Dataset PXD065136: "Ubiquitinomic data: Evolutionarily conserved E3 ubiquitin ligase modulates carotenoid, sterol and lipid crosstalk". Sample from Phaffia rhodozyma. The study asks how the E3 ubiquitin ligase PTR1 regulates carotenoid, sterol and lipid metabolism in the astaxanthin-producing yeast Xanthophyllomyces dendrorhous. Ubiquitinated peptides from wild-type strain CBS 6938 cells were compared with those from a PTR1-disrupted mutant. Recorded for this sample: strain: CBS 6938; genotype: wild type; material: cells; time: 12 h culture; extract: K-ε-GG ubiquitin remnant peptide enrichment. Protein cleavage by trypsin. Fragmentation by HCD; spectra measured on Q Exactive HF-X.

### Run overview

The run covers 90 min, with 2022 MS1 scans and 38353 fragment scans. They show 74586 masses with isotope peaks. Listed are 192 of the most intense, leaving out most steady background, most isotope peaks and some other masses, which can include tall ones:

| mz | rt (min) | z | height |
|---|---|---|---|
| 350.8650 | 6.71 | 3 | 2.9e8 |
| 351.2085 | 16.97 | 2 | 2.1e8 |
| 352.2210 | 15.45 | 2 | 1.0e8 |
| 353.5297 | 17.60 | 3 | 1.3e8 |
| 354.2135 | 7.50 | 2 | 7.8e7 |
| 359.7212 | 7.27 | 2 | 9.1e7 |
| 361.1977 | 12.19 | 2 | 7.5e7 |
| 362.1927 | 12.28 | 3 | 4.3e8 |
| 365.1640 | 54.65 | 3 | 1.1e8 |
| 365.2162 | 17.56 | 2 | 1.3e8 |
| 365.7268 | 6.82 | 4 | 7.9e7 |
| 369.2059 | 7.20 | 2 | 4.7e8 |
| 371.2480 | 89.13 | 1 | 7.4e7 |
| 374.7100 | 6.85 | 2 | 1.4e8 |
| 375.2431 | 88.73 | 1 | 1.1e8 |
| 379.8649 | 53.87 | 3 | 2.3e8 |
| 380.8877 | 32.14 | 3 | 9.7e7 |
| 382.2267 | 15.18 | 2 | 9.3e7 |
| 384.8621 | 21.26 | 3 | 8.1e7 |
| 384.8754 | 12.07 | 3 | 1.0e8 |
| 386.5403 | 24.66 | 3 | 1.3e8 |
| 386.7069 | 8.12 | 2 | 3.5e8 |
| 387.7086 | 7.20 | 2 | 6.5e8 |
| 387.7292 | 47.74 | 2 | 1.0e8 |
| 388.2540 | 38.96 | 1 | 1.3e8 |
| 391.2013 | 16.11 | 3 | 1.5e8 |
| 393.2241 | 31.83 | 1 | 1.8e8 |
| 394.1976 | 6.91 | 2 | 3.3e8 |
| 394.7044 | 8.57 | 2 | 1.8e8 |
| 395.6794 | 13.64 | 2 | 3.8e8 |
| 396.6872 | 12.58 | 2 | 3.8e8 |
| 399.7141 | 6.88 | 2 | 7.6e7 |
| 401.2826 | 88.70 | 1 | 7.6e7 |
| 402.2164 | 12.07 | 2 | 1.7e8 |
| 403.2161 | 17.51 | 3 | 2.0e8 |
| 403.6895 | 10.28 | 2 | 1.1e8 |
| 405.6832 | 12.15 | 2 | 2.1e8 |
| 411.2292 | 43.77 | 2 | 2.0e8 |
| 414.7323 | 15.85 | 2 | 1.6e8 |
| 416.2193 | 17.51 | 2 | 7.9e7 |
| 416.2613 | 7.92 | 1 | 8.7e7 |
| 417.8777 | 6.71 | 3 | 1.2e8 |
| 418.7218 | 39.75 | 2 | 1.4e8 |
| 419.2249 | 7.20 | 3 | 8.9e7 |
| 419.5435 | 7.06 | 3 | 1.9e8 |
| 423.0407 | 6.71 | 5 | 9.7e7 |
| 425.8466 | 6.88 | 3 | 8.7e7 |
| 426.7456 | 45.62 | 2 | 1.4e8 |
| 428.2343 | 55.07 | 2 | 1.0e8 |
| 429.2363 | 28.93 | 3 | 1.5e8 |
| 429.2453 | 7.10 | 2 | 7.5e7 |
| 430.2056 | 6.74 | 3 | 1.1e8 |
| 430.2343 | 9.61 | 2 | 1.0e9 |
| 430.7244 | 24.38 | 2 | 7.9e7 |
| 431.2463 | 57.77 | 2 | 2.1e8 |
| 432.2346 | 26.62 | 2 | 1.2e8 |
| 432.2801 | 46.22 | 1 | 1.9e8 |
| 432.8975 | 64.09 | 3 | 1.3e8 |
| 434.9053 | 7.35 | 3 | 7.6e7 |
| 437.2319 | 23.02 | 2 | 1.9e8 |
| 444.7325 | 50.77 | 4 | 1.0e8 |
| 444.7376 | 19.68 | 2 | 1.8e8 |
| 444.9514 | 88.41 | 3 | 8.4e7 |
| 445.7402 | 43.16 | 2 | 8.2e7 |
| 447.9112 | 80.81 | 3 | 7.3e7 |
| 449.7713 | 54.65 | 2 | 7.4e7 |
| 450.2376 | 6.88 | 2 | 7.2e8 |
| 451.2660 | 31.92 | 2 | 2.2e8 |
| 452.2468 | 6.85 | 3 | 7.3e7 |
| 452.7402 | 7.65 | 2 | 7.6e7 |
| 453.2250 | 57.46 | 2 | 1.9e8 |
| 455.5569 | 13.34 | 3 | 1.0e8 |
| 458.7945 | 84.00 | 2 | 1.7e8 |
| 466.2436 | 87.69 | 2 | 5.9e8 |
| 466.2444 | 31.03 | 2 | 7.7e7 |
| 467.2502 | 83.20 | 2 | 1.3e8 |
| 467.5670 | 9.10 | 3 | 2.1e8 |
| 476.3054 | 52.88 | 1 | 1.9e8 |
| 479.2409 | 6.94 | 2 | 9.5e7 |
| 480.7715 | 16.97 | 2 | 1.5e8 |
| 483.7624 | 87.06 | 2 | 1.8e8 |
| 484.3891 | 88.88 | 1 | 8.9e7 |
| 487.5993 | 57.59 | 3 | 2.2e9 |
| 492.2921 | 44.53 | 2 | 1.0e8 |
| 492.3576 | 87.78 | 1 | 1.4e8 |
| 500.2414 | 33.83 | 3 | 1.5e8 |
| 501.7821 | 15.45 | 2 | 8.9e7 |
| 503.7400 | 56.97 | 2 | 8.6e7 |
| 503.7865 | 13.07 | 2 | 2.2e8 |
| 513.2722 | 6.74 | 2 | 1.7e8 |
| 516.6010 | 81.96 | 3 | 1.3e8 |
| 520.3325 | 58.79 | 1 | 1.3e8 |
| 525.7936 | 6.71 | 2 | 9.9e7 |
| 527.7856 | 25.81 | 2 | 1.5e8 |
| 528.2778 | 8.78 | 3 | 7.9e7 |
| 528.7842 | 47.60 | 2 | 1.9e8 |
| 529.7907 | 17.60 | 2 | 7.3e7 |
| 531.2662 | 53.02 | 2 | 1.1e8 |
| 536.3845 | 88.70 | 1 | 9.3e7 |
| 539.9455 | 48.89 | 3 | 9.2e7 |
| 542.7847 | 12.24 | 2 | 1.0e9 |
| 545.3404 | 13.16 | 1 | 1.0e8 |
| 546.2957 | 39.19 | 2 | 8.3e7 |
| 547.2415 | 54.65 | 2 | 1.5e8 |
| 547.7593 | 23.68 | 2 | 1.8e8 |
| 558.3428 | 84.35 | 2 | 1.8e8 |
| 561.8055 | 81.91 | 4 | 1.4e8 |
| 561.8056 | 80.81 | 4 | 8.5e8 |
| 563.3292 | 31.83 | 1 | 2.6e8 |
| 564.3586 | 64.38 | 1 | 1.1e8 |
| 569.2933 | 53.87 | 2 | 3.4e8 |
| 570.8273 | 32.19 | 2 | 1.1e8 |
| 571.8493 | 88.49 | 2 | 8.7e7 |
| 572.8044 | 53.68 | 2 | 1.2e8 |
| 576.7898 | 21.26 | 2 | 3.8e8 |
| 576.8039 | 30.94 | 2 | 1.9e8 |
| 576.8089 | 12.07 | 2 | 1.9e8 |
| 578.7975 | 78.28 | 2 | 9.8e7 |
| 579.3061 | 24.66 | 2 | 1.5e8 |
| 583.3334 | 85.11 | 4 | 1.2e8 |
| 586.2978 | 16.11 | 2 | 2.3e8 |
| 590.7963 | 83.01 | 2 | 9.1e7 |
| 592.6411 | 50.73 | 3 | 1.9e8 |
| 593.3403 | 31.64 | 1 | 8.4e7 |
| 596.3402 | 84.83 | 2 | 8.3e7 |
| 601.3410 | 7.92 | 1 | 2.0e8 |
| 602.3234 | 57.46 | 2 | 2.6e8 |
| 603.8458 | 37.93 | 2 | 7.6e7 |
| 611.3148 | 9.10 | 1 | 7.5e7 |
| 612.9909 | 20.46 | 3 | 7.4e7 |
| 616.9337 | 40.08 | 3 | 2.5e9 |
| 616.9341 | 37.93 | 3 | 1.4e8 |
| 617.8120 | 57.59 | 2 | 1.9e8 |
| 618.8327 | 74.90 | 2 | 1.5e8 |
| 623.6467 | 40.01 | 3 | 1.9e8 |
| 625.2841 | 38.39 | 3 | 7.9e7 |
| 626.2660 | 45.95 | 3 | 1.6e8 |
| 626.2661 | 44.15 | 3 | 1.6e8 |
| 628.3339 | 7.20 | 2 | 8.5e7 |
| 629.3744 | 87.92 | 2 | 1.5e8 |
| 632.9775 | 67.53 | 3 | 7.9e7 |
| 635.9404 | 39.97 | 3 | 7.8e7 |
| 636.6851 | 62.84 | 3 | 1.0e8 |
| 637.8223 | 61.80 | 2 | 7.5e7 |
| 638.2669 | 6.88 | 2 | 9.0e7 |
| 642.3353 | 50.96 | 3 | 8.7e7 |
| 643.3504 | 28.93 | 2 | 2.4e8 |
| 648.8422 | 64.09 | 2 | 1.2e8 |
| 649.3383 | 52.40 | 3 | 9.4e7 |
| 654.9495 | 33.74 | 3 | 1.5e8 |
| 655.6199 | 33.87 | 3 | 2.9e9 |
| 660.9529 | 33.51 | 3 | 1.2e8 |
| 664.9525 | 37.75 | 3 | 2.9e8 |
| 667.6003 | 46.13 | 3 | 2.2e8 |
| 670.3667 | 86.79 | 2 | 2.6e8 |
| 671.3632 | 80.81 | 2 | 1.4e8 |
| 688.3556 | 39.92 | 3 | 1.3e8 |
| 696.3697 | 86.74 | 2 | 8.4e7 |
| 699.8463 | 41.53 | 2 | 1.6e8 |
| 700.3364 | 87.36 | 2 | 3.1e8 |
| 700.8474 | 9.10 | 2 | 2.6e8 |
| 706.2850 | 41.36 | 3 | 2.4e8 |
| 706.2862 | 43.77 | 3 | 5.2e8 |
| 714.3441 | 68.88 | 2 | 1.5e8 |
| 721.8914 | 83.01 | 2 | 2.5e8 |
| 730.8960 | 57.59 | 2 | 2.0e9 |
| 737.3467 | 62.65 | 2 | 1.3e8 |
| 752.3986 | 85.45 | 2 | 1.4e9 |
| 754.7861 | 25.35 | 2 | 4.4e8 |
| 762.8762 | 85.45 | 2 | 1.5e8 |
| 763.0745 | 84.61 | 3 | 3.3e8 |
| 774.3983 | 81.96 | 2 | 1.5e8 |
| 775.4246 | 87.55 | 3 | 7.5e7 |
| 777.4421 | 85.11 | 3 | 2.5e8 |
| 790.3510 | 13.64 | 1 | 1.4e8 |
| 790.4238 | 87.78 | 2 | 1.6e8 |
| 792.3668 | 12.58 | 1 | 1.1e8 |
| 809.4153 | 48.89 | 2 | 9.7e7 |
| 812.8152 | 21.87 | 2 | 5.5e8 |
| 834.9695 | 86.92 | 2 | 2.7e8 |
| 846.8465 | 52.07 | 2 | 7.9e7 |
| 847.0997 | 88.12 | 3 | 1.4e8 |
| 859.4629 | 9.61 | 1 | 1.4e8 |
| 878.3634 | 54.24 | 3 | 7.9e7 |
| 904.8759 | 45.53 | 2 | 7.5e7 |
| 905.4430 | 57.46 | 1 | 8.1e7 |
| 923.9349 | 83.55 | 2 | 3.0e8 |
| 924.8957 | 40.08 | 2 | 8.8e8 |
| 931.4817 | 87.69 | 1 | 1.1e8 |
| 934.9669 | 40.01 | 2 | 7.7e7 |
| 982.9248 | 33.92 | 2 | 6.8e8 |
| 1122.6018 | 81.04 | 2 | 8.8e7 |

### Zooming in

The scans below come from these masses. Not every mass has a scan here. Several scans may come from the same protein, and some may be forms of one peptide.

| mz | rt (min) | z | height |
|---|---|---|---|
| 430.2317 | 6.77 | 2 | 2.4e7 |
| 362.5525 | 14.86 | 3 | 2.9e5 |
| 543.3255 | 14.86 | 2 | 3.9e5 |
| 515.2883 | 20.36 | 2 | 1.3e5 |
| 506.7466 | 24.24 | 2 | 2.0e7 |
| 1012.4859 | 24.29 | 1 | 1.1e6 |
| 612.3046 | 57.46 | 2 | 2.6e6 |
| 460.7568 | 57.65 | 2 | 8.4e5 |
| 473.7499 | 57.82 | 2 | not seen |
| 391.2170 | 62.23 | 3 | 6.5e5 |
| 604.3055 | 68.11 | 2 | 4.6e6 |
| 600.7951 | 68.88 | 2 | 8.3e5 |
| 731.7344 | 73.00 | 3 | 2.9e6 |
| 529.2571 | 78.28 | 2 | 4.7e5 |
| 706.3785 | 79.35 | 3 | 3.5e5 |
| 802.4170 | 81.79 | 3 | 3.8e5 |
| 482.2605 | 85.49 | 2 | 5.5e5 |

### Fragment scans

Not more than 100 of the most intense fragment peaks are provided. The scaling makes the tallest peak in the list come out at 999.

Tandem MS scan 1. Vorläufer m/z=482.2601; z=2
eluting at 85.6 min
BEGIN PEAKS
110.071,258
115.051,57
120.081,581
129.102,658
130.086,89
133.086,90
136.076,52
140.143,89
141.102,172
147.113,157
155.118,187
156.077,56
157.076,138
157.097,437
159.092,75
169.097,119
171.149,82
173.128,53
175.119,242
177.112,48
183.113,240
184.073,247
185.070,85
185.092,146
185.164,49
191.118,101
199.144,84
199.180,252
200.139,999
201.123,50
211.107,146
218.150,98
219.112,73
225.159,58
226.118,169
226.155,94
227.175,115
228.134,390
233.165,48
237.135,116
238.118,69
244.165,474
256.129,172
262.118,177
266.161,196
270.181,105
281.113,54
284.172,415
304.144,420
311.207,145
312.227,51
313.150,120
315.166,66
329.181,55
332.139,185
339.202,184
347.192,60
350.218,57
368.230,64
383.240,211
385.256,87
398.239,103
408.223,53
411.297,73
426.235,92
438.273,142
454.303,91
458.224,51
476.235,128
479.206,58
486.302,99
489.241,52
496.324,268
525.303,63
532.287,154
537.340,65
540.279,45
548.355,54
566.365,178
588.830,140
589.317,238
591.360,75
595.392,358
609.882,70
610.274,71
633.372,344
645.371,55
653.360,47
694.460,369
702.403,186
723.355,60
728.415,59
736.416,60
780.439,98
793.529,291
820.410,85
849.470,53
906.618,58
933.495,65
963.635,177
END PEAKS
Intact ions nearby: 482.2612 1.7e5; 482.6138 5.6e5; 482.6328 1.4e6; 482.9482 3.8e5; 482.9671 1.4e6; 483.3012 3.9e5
Ranking:
1. [+43.0058]-AFLIEEAK [possible]
Peak annotations: 147.113 (y1) | 218.150 (y2) | 347.192 (y3) | 476.235 (y4) | 589.317 (y5) | 702.403 (y6) | 849.470 (y7) | 115.051 (b1) | 262.118 (b2) | 129.102 (y1-H2O) | 130.086 (y1-NH3) | 200.139 (y2-H2O) | 201.123 (y2-NH3) | 329.181 (y3-H2O) | 458.224 (y4-H2O) | 120.081 (imm F)

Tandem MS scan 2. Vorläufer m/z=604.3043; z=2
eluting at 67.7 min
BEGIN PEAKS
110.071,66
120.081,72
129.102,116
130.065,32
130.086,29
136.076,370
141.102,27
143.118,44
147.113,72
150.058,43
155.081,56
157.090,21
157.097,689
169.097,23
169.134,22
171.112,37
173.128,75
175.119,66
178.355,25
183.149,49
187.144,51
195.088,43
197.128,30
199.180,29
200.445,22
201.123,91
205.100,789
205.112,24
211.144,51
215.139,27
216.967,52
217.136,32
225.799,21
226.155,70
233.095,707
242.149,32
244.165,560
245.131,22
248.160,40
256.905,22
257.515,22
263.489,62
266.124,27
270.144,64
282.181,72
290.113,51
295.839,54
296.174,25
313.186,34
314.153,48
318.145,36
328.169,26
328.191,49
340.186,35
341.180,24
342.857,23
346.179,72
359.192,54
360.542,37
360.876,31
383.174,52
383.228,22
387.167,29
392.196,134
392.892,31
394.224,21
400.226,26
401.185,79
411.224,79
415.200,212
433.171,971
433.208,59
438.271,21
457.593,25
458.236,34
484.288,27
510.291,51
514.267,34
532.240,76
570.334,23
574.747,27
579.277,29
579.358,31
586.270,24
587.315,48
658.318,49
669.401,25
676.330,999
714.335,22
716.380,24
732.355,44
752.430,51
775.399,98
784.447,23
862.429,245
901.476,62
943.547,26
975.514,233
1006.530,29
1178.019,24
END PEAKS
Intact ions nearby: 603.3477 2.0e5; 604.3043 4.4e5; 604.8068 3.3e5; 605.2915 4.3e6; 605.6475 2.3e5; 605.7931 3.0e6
Ranking:
1. TMLSVPGYDPK [confident]
Peak annotations: 147.113 (y1) | 244.165 (y2) | 359.192 (y3) | 579.277 (y5) | 676.330 (y6) | 775.399 (y7) | 862.429 (y8) | 975.514 (y9) | 233.095 (b2) | 346.179 (b3) | 433.208 (b4) | 129.102 (y1-H2O) | 130.086 (y1-NH3) | 226.155 (y2-H2O) | 341.180 (y3-H2O) | 658.318 (y6-H2O) | 328.169 (b3-H2O) | 415.200 (b4-H2O) | 514.267 (b5-H2O) | 205.100 (a2) | 155.081 (internal PG) | 169.134 (internal VP-CO) | 173.128 (internal LS-CO) | 197.128 (internal VP) | 201.123 (internal LS) | 217.136 (internal ML-CO) | 245.131 (internal ML) | 318.145 (internal PGY) | 433.171 (internal PGYD) | 136.076 (imm Y)

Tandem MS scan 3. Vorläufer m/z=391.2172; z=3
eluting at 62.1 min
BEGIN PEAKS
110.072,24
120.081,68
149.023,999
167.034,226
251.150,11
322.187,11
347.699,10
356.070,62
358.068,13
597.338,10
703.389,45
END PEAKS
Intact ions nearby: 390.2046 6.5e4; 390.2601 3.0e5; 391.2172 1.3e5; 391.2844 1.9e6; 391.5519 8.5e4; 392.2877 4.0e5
Ranking:
1. FAIHPFVANR [possible]
Peak annotations: 703.389 (y6) | 110.072 (imm H) | 120.081 (imm F)

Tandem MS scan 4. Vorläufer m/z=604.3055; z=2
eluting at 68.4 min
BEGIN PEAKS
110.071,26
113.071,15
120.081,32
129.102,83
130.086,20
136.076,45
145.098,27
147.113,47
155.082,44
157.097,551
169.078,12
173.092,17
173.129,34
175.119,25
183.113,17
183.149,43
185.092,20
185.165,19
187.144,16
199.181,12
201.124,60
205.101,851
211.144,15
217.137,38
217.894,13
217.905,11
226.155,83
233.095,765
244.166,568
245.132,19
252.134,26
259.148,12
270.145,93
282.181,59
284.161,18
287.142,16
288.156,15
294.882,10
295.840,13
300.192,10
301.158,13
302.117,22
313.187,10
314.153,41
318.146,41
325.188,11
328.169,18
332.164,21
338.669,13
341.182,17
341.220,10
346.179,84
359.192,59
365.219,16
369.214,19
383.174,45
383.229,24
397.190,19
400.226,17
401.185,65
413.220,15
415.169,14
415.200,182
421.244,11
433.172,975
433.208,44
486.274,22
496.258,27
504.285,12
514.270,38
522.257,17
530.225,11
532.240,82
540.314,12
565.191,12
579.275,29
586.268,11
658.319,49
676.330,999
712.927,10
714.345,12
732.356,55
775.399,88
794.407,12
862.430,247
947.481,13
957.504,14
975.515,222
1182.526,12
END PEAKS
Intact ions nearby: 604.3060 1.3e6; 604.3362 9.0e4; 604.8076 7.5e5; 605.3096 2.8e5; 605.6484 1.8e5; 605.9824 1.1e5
The same precursor as scan 2. Shared peaks include scan 2's y1, y2, y3, y5, y6, y7, y8 and y9.
Ranking:
1. TMLSVPGYDPK [confident]
Peak annotations: 147.113 (y1) | 244.166 (y2) | 359.192 (y3) | 522.257 (y4) | 579.275 (y5) | 676.330 (y6) | 338.669 (y6++) | 775.399 (y7) | 862.430 (y8) | 975.515 (y9) | 233.095 (b2) | 346.179 (b3) | 433.208 (b4) | 129.102 (y1-H2O) | 130.086 (y1-NH3) | 226.155 (y2-H2O) | 341.182 (y3-H2O) | 658.319 (y6-H2O) | 957.504 (y9-H2O) | 328.169 (b3-H2O) | 415.200 (b4-H2O) | 514.270 (b5-H2O) | 205.101 (a2) | 155.082 (internal PG) | 173.129 (internal LS-CO) | 183.113 (internal LS-H2O) | 201.124 (internal LS) | 217.137 (internal ML-CO) | 245.132 (internal ML) | 282.181 (internal LSV-H2O) | 284.161 (internal SVP) | 300.192 (internal LSV) | 314.153 (internal MLS-H2O) | 318.146 (internal PGY) | 332.164 (internal MLS) | 433.172 (internal PGYD) | 530.225 (internal PGYDP) | 136.076 (imm Y)

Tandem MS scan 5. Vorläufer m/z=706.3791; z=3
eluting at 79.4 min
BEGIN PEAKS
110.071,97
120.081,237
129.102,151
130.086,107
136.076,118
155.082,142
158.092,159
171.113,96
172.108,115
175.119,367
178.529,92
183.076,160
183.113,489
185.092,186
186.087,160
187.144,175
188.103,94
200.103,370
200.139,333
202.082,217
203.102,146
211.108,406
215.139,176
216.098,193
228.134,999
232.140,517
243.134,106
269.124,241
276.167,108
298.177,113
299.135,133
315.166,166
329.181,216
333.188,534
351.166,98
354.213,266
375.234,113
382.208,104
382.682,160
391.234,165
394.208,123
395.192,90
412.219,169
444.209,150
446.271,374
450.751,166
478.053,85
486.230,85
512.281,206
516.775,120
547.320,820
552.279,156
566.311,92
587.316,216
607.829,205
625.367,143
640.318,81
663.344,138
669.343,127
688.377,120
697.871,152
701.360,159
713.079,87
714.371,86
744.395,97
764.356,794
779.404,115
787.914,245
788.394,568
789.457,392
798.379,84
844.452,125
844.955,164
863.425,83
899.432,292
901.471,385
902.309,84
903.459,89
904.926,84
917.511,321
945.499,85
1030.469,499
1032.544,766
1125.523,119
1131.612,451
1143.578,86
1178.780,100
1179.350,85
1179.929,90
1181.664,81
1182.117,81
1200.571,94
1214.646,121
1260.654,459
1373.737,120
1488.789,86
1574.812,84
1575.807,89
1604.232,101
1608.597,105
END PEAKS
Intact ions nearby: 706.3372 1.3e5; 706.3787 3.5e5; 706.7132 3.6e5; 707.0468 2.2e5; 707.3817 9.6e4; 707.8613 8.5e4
Ranking:
1. LNTTLSNLEVDQK[+114.0429]TLTGR [confident]
Peak annotations: 175.119 (y1) | 232.140 (y2) | 333.188 (y3) | 446.271 (y4) | 547.320 (y5) | 789.457 (y6) | 917.511 (y7) | 1032.544 (y8) | 516.775 (y8++) | 1131.612 (y9) | 566.311 (y9++) | 1260.654 (y10) | 1373.737 (y11) | 1574.812 (y13) | 787.914 (y13++) | 844.452 (y14++) | 945.499 (y16++) | 228.134 (b2) | 329.181 (b3) | 744.395 (b7) | 158.092 (y1-NH3) | 450.751 (y7-NH3++) | 779.404 (y13-NH3++) | 211.108 (b2-NH3) | 412.219 (b4-H2O) | 200.139 (a2) | 185.092 (internal TT-H2O) | 187.144 (internal TL-CO) | 188.103 (internal NT-CO) | 202.082 (internal SN) | 203.102 (internal TT) | 215.139 (internal TL) | 216.098 (internal NT) | 243.134 (internal LE) | 315.166 (internal LSN) | 444.209 (internal SNLE) | 486.230 (internal DQK[+114.0429]) | 844.955 (y14++ iso1) | 1575.807 (y13 iso1)

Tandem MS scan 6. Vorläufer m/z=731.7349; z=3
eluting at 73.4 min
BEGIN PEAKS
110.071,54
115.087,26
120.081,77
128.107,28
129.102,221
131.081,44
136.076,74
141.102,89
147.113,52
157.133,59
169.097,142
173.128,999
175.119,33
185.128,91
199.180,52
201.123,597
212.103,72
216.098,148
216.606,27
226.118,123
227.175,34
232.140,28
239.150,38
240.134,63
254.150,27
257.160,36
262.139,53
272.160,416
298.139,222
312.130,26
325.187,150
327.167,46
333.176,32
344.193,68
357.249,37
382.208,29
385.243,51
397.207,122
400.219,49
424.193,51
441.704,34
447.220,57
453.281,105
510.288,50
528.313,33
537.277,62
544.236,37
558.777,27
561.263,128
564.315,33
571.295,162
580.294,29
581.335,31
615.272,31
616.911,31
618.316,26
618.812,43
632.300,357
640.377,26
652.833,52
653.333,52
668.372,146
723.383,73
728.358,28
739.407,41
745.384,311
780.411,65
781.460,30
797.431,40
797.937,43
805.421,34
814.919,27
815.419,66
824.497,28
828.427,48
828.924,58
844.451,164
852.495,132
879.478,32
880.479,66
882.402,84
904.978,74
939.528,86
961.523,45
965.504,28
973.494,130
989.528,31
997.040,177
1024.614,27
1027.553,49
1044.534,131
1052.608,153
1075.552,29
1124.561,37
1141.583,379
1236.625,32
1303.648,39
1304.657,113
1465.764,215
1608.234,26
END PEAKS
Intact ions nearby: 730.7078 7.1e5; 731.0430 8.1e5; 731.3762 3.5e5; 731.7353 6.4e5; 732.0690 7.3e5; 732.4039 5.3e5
Ranking:
1. TVALSQKPNIPAEVLANNADK [confident]
Peak annotations: 147.113 (y1) | 262.139 (y2) | 333.176 (y3) | 447.220 (y4) | 561.263 (y5) | 632.300 (y6) | 745.384 (y7) | 844.451 (y8) | 973.494 (y9) | 1044.534 (y10) | 1141.583 (y11) | 571.295 (y11++) | 1465.764 (y14) | 797.431 (y15++) | 904.978 (y17++) | 961.523 (y18++) | 997.040 (y19++) | 201.123 (b2) | 272.160 (b3) | 385.243 (b4) | 939.528 (b9) | 1052.608 (b10) | 129.102 (y1-H2O) | 544.236 (y5-NH3) | 615.272 (y6-NH3) | 728.358 (y7-NH3) | 1124.561 (y11-NH3) | 254.150 (b3-H2O) | 173.128 (a2) | 357.249 (a4) | 1024.614 (a10) | 141.102 (internal PA-CO) | 157.133 (internal AL-CO) | 169.097 (internal PA) | 185.128 (internal AL) | 212.103 (internal PN) | 257.160 (internal QK) | 298.139 (internal PAE) | 325.187 (internal PNI) | 344.193 (internal SQK) | 397.207 (internal PAEV) | 400.219 (internal ALSQ) | 453.281 (internal KPNI) | 510.288 (internal PAEVL) | 797.937 (y15++ iso1)
Apparently also in the isolation window: TNAHLPSDSQLFVSLHNGPR, charge 3, m/z 730.71; its peaks: 175.119 (y1) | 216.098 (b2) | 424.193 (b4) | 537.277 (b5) | 580.294 (y5) | 780.411 (y7) | 879.478 (y8)

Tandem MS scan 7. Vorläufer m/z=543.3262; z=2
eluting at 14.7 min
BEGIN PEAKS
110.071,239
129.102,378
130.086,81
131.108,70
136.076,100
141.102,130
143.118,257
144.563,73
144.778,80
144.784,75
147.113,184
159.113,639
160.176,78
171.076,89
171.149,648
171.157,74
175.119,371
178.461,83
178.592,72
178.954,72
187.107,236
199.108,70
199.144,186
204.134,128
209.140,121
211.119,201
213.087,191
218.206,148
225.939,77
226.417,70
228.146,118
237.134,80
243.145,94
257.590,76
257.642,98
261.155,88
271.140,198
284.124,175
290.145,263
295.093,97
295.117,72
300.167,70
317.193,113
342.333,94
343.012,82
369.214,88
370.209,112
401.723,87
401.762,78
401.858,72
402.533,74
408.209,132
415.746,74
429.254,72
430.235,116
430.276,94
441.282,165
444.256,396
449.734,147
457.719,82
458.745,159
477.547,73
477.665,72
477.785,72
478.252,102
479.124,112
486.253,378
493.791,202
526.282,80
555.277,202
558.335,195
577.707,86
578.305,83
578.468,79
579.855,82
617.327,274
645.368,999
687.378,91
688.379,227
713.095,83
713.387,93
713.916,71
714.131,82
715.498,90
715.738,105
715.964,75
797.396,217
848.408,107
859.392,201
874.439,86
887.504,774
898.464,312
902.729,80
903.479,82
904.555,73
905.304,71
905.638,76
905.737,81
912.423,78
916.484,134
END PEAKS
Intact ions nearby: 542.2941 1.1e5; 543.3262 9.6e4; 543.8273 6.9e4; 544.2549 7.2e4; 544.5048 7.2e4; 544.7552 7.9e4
Ranking:
1. VVK[+114.0429]SQLAAR [confident]
Peak annotations: 175.119 (y1) | 317.193 (y3) | 430.276 (y4) | 558.335 (y5) | 645.368 (y6) | 887.504 (y7) | 444.256 (y7++) | 493.791 (y8++) | 199.144 (b2) | 441.282 (b3) | 228.146 (y2-H2O) | 300.167 (y3-NH3) | 171.149 (a2)

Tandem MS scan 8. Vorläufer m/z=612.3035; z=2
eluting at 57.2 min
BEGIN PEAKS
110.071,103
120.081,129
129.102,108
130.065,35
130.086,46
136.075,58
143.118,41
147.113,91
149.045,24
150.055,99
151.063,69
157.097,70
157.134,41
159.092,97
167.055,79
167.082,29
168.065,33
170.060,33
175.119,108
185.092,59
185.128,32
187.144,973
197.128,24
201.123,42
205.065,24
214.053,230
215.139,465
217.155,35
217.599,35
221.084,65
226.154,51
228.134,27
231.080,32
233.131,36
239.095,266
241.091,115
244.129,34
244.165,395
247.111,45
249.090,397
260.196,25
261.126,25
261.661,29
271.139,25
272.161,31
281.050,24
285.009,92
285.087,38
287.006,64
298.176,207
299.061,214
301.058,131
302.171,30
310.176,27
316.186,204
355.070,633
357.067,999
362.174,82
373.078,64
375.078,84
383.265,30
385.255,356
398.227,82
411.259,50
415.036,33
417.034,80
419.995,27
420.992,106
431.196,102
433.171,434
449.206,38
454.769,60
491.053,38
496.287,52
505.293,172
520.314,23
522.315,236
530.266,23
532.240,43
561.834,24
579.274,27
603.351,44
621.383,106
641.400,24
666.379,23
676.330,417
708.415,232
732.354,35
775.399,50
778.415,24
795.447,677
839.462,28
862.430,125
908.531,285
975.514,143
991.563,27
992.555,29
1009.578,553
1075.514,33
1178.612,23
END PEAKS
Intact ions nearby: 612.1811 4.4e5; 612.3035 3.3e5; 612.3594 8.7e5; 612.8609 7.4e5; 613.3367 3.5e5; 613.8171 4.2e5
Relative to scan 4, the neutral mass is about 16.00 Da heavier. The peaks in common include that scan's y1, y2, y5, y6, y7, y8 and y9. Moved by the same mass: scan 4's b2 to 249.090, b3 to 362.174, b4 to 449.206.
Ranking:
1. TM[+15.9949]LSVPGYDPK [confident]
Peak annotations: 147.113 (y1) | 244.165 (y2) | 579.274 (y5) | 676.330 (y6) | 775.399 (y7) | 862.430 (y8) | 975.514 (y9) | 249.090 (b2) | 362.174 (b3) | 449.206 (b4) | 129.102 (y1-H2O) | 130.086 (y1-NH3) | 226.154 (y2-H2O) | 185.092 (b2-CH4SO) | 231.080 (b2-H2O) | 298.176 (b3-CH4SO) | 431.196 (b4-H2O) | 530.266 (b5-H2O) | 136.075 (imm Y)

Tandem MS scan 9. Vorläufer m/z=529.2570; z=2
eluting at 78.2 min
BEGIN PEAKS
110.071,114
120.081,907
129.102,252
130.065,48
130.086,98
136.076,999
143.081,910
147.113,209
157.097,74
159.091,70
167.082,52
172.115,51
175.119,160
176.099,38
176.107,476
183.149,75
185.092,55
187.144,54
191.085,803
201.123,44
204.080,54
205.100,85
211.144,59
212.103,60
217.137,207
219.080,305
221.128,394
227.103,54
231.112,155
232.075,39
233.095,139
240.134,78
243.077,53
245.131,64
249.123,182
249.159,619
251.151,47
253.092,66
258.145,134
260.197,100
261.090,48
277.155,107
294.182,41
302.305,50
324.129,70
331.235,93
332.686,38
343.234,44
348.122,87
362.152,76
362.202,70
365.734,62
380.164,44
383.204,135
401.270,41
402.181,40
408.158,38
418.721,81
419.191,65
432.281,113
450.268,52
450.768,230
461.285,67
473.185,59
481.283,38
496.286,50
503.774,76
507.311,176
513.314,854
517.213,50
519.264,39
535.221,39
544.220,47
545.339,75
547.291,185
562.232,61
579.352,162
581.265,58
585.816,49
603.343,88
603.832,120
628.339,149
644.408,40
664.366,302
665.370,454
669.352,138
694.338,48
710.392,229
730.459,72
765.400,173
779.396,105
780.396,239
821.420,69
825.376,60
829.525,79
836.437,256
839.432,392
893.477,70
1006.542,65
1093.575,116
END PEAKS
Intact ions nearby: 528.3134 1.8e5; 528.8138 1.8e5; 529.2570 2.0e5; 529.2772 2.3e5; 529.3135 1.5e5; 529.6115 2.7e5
Ranking:
1. SMEMFTALK [confident]
Peak annotations: 147.113 (y1) | 260.197 (y2) | 331.235 (y3) | 432.281 (y4) | 579.352 (y5) | 710.392 (y6) | 839.432 (y7) | 219.080 (b2) | 348.122 (b3) | 129.102 (y1-H2O) | 130.086 (y1-NH3) | 821.420 (y7-H2O) | 191.085 (a2) | 408.158 (internal EMF) | 120.081 (imm F)
Apparently also in the isolation window: FTMLSGIAHDPIQR, charge 3, m/z 529.28; its peaks: 175.119 (y1) | 249.123 (b2) | 380.164 (b3) | 513.314 (y4) | 628.339 (y5) | 765.400 (y6) | 836.437 (y7) | 1006.542 (y9) | 1093.575 (y10)

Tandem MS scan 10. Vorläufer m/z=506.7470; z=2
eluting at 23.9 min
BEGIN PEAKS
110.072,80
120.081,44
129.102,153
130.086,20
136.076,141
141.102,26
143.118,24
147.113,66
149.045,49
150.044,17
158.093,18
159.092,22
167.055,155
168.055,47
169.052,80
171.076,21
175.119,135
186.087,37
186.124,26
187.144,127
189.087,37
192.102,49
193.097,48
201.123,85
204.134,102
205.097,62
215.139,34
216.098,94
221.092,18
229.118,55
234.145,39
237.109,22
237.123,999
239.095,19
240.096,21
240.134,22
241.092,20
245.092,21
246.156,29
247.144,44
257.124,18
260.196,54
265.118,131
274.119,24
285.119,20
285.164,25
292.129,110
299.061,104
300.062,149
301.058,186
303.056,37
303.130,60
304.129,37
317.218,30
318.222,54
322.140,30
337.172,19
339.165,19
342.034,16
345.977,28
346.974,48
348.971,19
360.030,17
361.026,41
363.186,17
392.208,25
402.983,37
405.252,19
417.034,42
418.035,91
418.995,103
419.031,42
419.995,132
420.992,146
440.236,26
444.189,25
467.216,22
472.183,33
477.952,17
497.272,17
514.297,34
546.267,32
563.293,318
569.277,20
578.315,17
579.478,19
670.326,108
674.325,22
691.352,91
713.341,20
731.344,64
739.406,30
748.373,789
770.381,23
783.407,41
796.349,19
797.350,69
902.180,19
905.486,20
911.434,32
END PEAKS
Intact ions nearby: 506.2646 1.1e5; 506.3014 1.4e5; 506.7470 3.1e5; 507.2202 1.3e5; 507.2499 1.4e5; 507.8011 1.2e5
Ranking:
1. TYGQGPYAR [confident]
Peak annotations: 175.119 (y1) | 246.156 (y2) | 563.293 (y5) | 691.352 (y6) | 748.373 (y7) | 911.434 (y8) | 265.118 (b2) | 322.140 (b3) | 158.093 (y1-NH3) | 546.267 (y5-NH3) | 674.325 (y6-NH3) | 731.344 (y7-NH3) | 304.129 (b3-H2O) | 237.123 (a2) | 186.087 (internal GQ) | 193.097 (internal YG-CO) | 221.092 (internal YG) | 136.076 (imm Y)

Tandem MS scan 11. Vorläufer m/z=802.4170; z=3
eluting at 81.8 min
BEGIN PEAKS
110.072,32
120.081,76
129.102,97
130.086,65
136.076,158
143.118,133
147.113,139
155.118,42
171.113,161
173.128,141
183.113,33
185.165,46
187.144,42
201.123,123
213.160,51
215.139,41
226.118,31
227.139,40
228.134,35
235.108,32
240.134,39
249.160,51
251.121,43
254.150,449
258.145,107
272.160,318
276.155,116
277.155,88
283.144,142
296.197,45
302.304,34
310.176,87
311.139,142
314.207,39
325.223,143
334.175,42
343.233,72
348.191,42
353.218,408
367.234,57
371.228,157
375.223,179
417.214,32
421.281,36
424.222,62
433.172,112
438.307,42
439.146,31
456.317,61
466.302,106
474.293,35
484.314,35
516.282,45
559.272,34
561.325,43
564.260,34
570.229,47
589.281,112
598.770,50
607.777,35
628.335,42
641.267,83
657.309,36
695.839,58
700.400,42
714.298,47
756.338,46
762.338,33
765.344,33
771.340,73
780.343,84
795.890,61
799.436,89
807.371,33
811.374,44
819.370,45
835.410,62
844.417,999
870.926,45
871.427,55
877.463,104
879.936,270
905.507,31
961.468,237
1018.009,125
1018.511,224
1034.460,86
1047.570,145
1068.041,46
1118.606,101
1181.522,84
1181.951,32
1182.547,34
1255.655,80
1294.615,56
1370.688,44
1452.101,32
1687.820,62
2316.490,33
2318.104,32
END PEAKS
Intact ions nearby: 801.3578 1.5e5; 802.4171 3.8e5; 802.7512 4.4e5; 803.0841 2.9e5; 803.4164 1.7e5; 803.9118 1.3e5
Ranking:
1. GLTVLYAPGYDHAGISTQSVVEK [confident]
Peak annotations: 147.113 (y1) | 276.155 (y2) | 375.223 (y3) | 474.293 (y4) | 561.325 (y5) | 877.463 (y8) | 1047.570 (y10) | 1118.606 (y11) | 1255.655 (y12) | 628.335 (y12++) | 1370.688 (y13) | 795.890 (y15++) | 1687.820 (y16) | 844.417 (y16++) | 879.936 (y17++) | 961.468 (y18++) | 1018.009 (y19++) | 171.113 (b2) | 272.160 (b3) | 371.228 (b4) | 484.314 (b5) | 129.102 (y1-H2O) | 130.086 (y1-NH3) | 258.145 (y2-H2O) | 835.410 (y16-H2O++) | 870.926 (y17-H2O++) | 871.427 (y17-NH3++) | 254.150 (b3-H2O) | 353.218 (b4-H2O) | 466.302 (b5-H2O) | 700.400 (b7-H2O) | 143.118 (a2) | 343.233 (a4) | 456.317 (a5) | 173.128 (internal TV-CO) | 183.113 (internal TV-H2O) | 185.165 (internal VL-CO) | 187.144 (internal LT-CO) | 201.123 (internal TV) | 213.160 (internal VL) | 215.139 (internal LT) | 226.118 (internal APG) | 235.108 (internal YA) | 249.160 (internal LY-CO) | 277.155 (internal LY) | 296.197 (internal LTV-H2O) | 314.207 (internal LTV) | 348.191 (internal LYA) | 433.172 (internal PGYD) | 570.229 (internal PGYDH) | 641.267 (internal PGYDHA) | 110.072 (imm H) | 136.076 (imm Y) | 1018.511 (y19++ iso1)

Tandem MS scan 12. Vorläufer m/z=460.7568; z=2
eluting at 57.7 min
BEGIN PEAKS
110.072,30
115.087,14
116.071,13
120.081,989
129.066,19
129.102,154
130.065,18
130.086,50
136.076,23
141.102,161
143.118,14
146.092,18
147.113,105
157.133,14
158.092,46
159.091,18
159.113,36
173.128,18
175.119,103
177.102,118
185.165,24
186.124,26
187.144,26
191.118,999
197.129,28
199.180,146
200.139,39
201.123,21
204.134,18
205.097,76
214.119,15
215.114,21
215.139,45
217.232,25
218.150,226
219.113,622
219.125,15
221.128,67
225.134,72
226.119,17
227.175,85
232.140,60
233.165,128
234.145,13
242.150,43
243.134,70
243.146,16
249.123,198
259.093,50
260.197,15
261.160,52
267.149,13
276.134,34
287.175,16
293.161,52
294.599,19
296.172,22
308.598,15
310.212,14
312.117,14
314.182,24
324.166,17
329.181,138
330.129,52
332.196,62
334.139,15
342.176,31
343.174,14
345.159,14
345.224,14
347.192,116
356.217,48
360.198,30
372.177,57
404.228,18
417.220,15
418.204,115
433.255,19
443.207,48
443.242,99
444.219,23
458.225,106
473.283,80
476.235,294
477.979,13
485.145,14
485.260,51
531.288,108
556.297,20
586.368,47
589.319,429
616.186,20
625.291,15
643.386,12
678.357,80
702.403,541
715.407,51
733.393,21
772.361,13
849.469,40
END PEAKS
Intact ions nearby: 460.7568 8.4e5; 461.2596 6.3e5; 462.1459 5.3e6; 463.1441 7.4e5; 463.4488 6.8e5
Ranking:
1. AFLIEEAK [confident]
Peak annotations: 147.113 (y1) | 218.150 (y2) | 347.192 (y3) | 476.235 (y4) | 589.319 (y5) | 702.403 (y6) | 849.469 (y7) | 219.113 (b2) | 332.196 (b3) | 129.102 (y1-H2O) | 130.086 (y1-NH3) | 200.139 (y2-H2O) | 201.123 (y2-NH3) | 329.181 (y3-H2O) | 458.225 (y4-H2O) | 191.118 (a2) | 199.180 (internal LI-CO) | 215.139 (internal IE-CO) | 227.175 (internal LI) | 233.165 (internal FL-CO) | 243.134 (internal IE) | 259.093 (internal EE) | 261.160 (internal FL) | 312.117 (internal EEA-H2O) | 330.129 (internal EEA) | 356.217 (internal LIE) | 372.177 (internal IEE) | 485.260 (internal LIEE) | 120.081 (imm F)

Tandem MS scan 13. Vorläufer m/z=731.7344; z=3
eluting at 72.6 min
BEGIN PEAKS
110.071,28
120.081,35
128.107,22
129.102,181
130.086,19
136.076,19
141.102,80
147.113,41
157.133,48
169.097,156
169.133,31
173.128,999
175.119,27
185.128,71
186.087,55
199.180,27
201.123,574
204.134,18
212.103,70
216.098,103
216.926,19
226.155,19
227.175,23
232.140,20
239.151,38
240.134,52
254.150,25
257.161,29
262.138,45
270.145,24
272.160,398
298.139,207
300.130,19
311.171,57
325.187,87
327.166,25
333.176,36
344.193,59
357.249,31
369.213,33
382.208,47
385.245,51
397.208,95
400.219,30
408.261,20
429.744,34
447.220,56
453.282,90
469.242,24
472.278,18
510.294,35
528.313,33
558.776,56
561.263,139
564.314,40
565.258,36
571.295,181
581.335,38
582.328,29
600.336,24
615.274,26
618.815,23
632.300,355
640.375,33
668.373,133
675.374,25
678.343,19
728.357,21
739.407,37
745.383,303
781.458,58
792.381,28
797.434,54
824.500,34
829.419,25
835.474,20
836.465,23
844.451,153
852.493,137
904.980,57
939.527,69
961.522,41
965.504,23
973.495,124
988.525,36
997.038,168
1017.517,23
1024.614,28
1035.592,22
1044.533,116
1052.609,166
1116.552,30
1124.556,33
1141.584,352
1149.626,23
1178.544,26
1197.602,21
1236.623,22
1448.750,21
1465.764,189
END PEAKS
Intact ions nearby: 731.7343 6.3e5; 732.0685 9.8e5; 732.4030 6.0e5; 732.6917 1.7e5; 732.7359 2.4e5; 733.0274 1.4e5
Same precursor as scan 6. Recurring here: scan 6's y10, y11, y11++, y14, y15++, y17++, y18++ and y19++.
Ranking:
1. TVALSQKPNIPAEVLANNADK [confident]
Peak annotations: 147.113 (y1) | 262.138 (y2) | 333.176 (y3) | 447.220 (y4) | 561.263 (y5) | 632.300 (y6) | 745.383 (y7) | 844.451 (y8) | 973.495 (y9) | 1044.533 (y10) | 1141.584 (y11) | 571.295 (y11++) | 1465.764 (y14) | 797.434 (y15++) | 904.980 (y17++) | 961.522 (y18++) | 997.038 (y19++) | 201.123 (b2) | 272.160 (b3) | 385.245 (b4) | 472.278 (b5) | 600.336 (b6) | 939.527 (b9) | 1052.609 (b10) | 675.374 (b13++) | 781.458 (b15++) | 129.102 (y1-H2O) | 130.086 (y1-NH3) | 615.274 (y6-NH3) | 728.357 (y7-NH3) | 1124.556 (y11-NH3) | 1448.750 (y14-NH3) | 988.525 (y19-NH3++) | 254.150 (b3-H2O) | 582.328 (b6-H2O) | 1035.592 (b10-NH3) | 173.128 (a2) | 357.249 (a4) | 1024.614 (a10) | 141.102 (internal PA-CO) | 157.133 (internal AL-CO) | 169.097 (internal PA) | 185.128 (internal AL) | 186.087 (internal AN) | 212.103 (internal PN) | 216.098 (internal SQ) | 226.155 (internal KP) | 257.161 (internal QK) | 298.139 (internal PAE) | 300.130 (internal ANN) | 325.187 (internal PNI) | 344.193 (internal SQK) | 397.208 (internal PAEV) | 400.219 (internal ALSQ) | 453.282 (internal KPNI) | 510.294 (internal PAEVL)

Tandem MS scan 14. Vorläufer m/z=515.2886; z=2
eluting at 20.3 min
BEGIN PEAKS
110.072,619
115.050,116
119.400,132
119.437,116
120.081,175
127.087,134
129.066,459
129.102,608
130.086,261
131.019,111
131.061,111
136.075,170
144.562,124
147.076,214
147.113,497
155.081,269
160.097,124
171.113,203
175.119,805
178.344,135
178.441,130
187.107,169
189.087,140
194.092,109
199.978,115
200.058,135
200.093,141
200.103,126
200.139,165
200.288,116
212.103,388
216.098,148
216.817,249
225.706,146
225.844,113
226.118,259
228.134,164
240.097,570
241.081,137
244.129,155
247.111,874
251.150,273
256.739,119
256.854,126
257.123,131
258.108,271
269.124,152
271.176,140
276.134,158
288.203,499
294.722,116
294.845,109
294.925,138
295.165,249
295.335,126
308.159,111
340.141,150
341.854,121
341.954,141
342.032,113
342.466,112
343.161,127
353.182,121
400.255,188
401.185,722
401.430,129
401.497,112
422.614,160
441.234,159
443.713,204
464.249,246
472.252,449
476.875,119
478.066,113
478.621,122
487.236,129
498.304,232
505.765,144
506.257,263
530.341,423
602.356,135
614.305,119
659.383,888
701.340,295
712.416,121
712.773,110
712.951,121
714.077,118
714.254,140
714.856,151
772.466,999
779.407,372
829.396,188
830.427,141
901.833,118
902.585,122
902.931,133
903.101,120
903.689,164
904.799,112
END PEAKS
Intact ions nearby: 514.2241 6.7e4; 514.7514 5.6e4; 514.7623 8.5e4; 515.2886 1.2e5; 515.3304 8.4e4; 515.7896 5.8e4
Ranking:
1. EQIEK[+114.0429]LR [probable]
Peak annotations: 175.119 (y1) | 288.203 (y2) | 530.341 (y3) | 659.383 (y4) | 772.466 (y5) | 258.108 (b2) | 271.176 (y2-NH3) | 240.097 (b2-H2O) | 241.081 (b2-NH3) | 353.182 (b3-H2O)

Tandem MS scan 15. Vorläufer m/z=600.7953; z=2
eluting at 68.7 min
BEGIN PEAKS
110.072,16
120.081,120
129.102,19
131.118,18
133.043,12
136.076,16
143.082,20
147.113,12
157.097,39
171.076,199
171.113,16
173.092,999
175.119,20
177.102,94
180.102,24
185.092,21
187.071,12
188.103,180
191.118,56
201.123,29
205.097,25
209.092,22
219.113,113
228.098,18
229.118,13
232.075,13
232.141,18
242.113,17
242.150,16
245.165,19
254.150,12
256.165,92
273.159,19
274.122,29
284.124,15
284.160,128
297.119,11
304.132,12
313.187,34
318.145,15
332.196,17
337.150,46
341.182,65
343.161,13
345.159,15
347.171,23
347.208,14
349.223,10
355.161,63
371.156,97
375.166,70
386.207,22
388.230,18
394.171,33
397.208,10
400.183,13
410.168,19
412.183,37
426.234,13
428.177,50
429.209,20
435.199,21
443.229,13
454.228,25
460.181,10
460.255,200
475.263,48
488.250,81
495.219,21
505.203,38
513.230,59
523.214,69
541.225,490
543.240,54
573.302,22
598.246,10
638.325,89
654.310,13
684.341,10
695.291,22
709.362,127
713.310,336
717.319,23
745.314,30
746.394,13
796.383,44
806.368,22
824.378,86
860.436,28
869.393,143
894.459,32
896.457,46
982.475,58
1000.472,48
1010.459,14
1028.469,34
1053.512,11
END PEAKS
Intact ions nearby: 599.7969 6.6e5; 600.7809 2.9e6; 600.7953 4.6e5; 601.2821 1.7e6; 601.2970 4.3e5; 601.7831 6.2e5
Ranking:
1. FALC[+57.0215]AYSGVGR [confident]
Peak annotations: 175.119 (y1) | 232.141 (y2) | 388.230 (y4) | 475.263 (y5) | 638.325 (y6) | 709.362 (y7) | 869.393 (y8) | 435.199 (y8++) | 982.475 (y9) | 1053.512 (y10) | 219.113 (b2) | 332.196 (b3) | 191.118 (a2) | 120.081 (imm F) | 133.043 (imm C(cam)) | 136.076 (imm Y)

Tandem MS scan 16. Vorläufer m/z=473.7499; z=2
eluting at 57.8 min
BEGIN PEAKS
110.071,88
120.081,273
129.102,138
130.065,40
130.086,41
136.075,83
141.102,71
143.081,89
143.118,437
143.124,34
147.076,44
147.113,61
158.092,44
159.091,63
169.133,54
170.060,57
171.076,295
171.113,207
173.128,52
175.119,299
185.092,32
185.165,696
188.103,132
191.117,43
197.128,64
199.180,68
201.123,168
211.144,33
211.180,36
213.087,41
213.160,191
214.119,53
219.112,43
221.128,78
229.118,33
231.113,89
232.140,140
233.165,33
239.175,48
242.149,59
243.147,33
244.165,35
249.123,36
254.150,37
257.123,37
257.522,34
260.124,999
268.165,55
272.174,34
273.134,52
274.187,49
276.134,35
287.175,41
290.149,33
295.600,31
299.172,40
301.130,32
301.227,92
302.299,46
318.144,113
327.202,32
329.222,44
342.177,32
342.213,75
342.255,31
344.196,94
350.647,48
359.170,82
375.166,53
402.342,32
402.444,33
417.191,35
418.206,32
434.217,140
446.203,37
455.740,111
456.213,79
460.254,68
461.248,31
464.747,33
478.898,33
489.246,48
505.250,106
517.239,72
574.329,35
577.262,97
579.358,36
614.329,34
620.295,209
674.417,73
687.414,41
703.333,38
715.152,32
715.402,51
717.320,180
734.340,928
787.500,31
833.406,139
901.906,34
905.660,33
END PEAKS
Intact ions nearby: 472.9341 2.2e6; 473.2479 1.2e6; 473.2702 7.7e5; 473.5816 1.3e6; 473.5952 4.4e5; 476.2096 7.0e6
Ranking:
1. LVNWC[+57.0215]VR [confident]
Peak annotations: 175.119 (y1) | 274.187 (y2) | 434.217 (y3) | 620.295 (y4) | 734.340 (y5) | 833.406 (y6) | 213.160 (b2) | 327.202 (b3) | 158.092 (y1-NH3) | 417.191 (y3-NH3) | 717.320 (y5-NH3) | 185.165 (a2) | 464.747 (precursor-H2O++) | 159.091 (imm W)

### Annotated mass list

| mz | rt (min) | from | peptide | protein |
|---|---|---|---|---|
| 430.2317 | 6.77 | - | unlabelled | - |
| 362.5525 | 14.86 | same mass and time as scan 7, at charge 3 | VVK[+114.0429]SQLAAR | Large ribosomal subunit protein eL34 (A0A0F7SRT2) |
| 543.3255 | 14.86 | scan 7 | VVK[+114.0429]SQLAAR | Large ribosomal subunit protein eL34 (A0A0F7SRT2) |
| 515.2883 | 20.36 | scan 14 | EQIEK[+114.0429]LR | 26s proteasome subunit p45 (A0A0F7SPT5) |
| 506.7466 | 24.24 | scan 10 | TYGQGPYAR | 26s proteasome subunit p45 (A0A0F7SPT5) |
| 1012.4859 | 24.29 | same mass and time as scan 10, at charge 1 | TYGQGPYAR | 26s proteasome subunit p45 (A0A0F7SPT5) |
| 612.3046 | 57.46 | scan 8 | TM[+15.9949]LSVPGYDPK | Valine--tRNA ligase, mitochondrial (A0A0F7SVW6) |
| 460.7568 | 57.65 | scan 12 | AFLIEEAK | Large ribosomal subunit protein eL34 (A0A0F7SRT2) |
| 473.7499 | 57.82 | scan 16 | LVNWC[+57.0215]VR | Valine--tRNA ligase, mitochondrial (A0A0F7SVW6) |
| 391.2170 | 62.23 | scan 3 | FAIHPFVANR (uncertain) | Valine--tRNA ligase, mitochondrial (A0A0F7SVW6), if the peptide is right |
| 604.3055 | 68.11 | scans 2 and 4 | TMLSVPGYDPK | Valine--tRNA ligase, mitochondrial (A0A0F7SVW6) |
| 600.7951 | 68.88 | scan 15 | FALC[+57.0215]AYSGVGR | Valine--tRNA ligase, mitochondrial (A0A0F7SVW6) |
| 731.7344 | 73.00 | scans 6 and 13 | TVALSQKPNIPAEVLANNADK | Valine--tRNA ligase, mitochondrial (A0A0F7SVW6) |
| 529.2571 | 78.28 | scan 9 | SMEMFTALK | Valine--tRNA ligase, mitochondrial (A0A0F7SVW6) |
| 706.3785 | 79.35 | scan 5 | LNTTLSNLEVDQK[+114.0429]TLTGR | Valine--tRNA ligase, mitochondrial (A0A0F7SVW6) |
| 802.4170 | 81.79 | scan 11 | GLTVLYAPGYDHAGISTQSVVEK | Valine--tRNA ligase, mitochondrial (A0A0F7SVW6) |
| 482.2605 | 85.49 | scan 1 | [+43.0058]-AFLIEEAK (only a guess) | Large ribosomal subunit protein eL34 (A0A0F7SRT2), if the peptide is right |

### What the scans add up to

- Scans 2, 4, 5, 6, 8, 9, 11, 13, 15 and 16: 7 peptides of Valine--tRNA ligase, mitochondrial (A0A0F7SVW6, Phaffia rhodozyma). These scans cover residues 191-213, 293-328, 741-751, 1035-1055 and 1069-1077 of its 1077 residues. Scan 3 may belong here too.
- Scans 7 and 12: 2 peptides of Large ribosomal subunit protein eL34 (A0A0F7SRT2, Phaffia rhodozyma). These scans cover residues 92-99 and 104-112 of its 113 residues. Scan 1 may belong here too.
- Scans 10 and 14: 2 peptides of 26s proteasome subunit p45 (A0A0F7SPT5, Phaffia rhodozyma). These scans cover residues 35-43 and 206-212 of its 385 residues.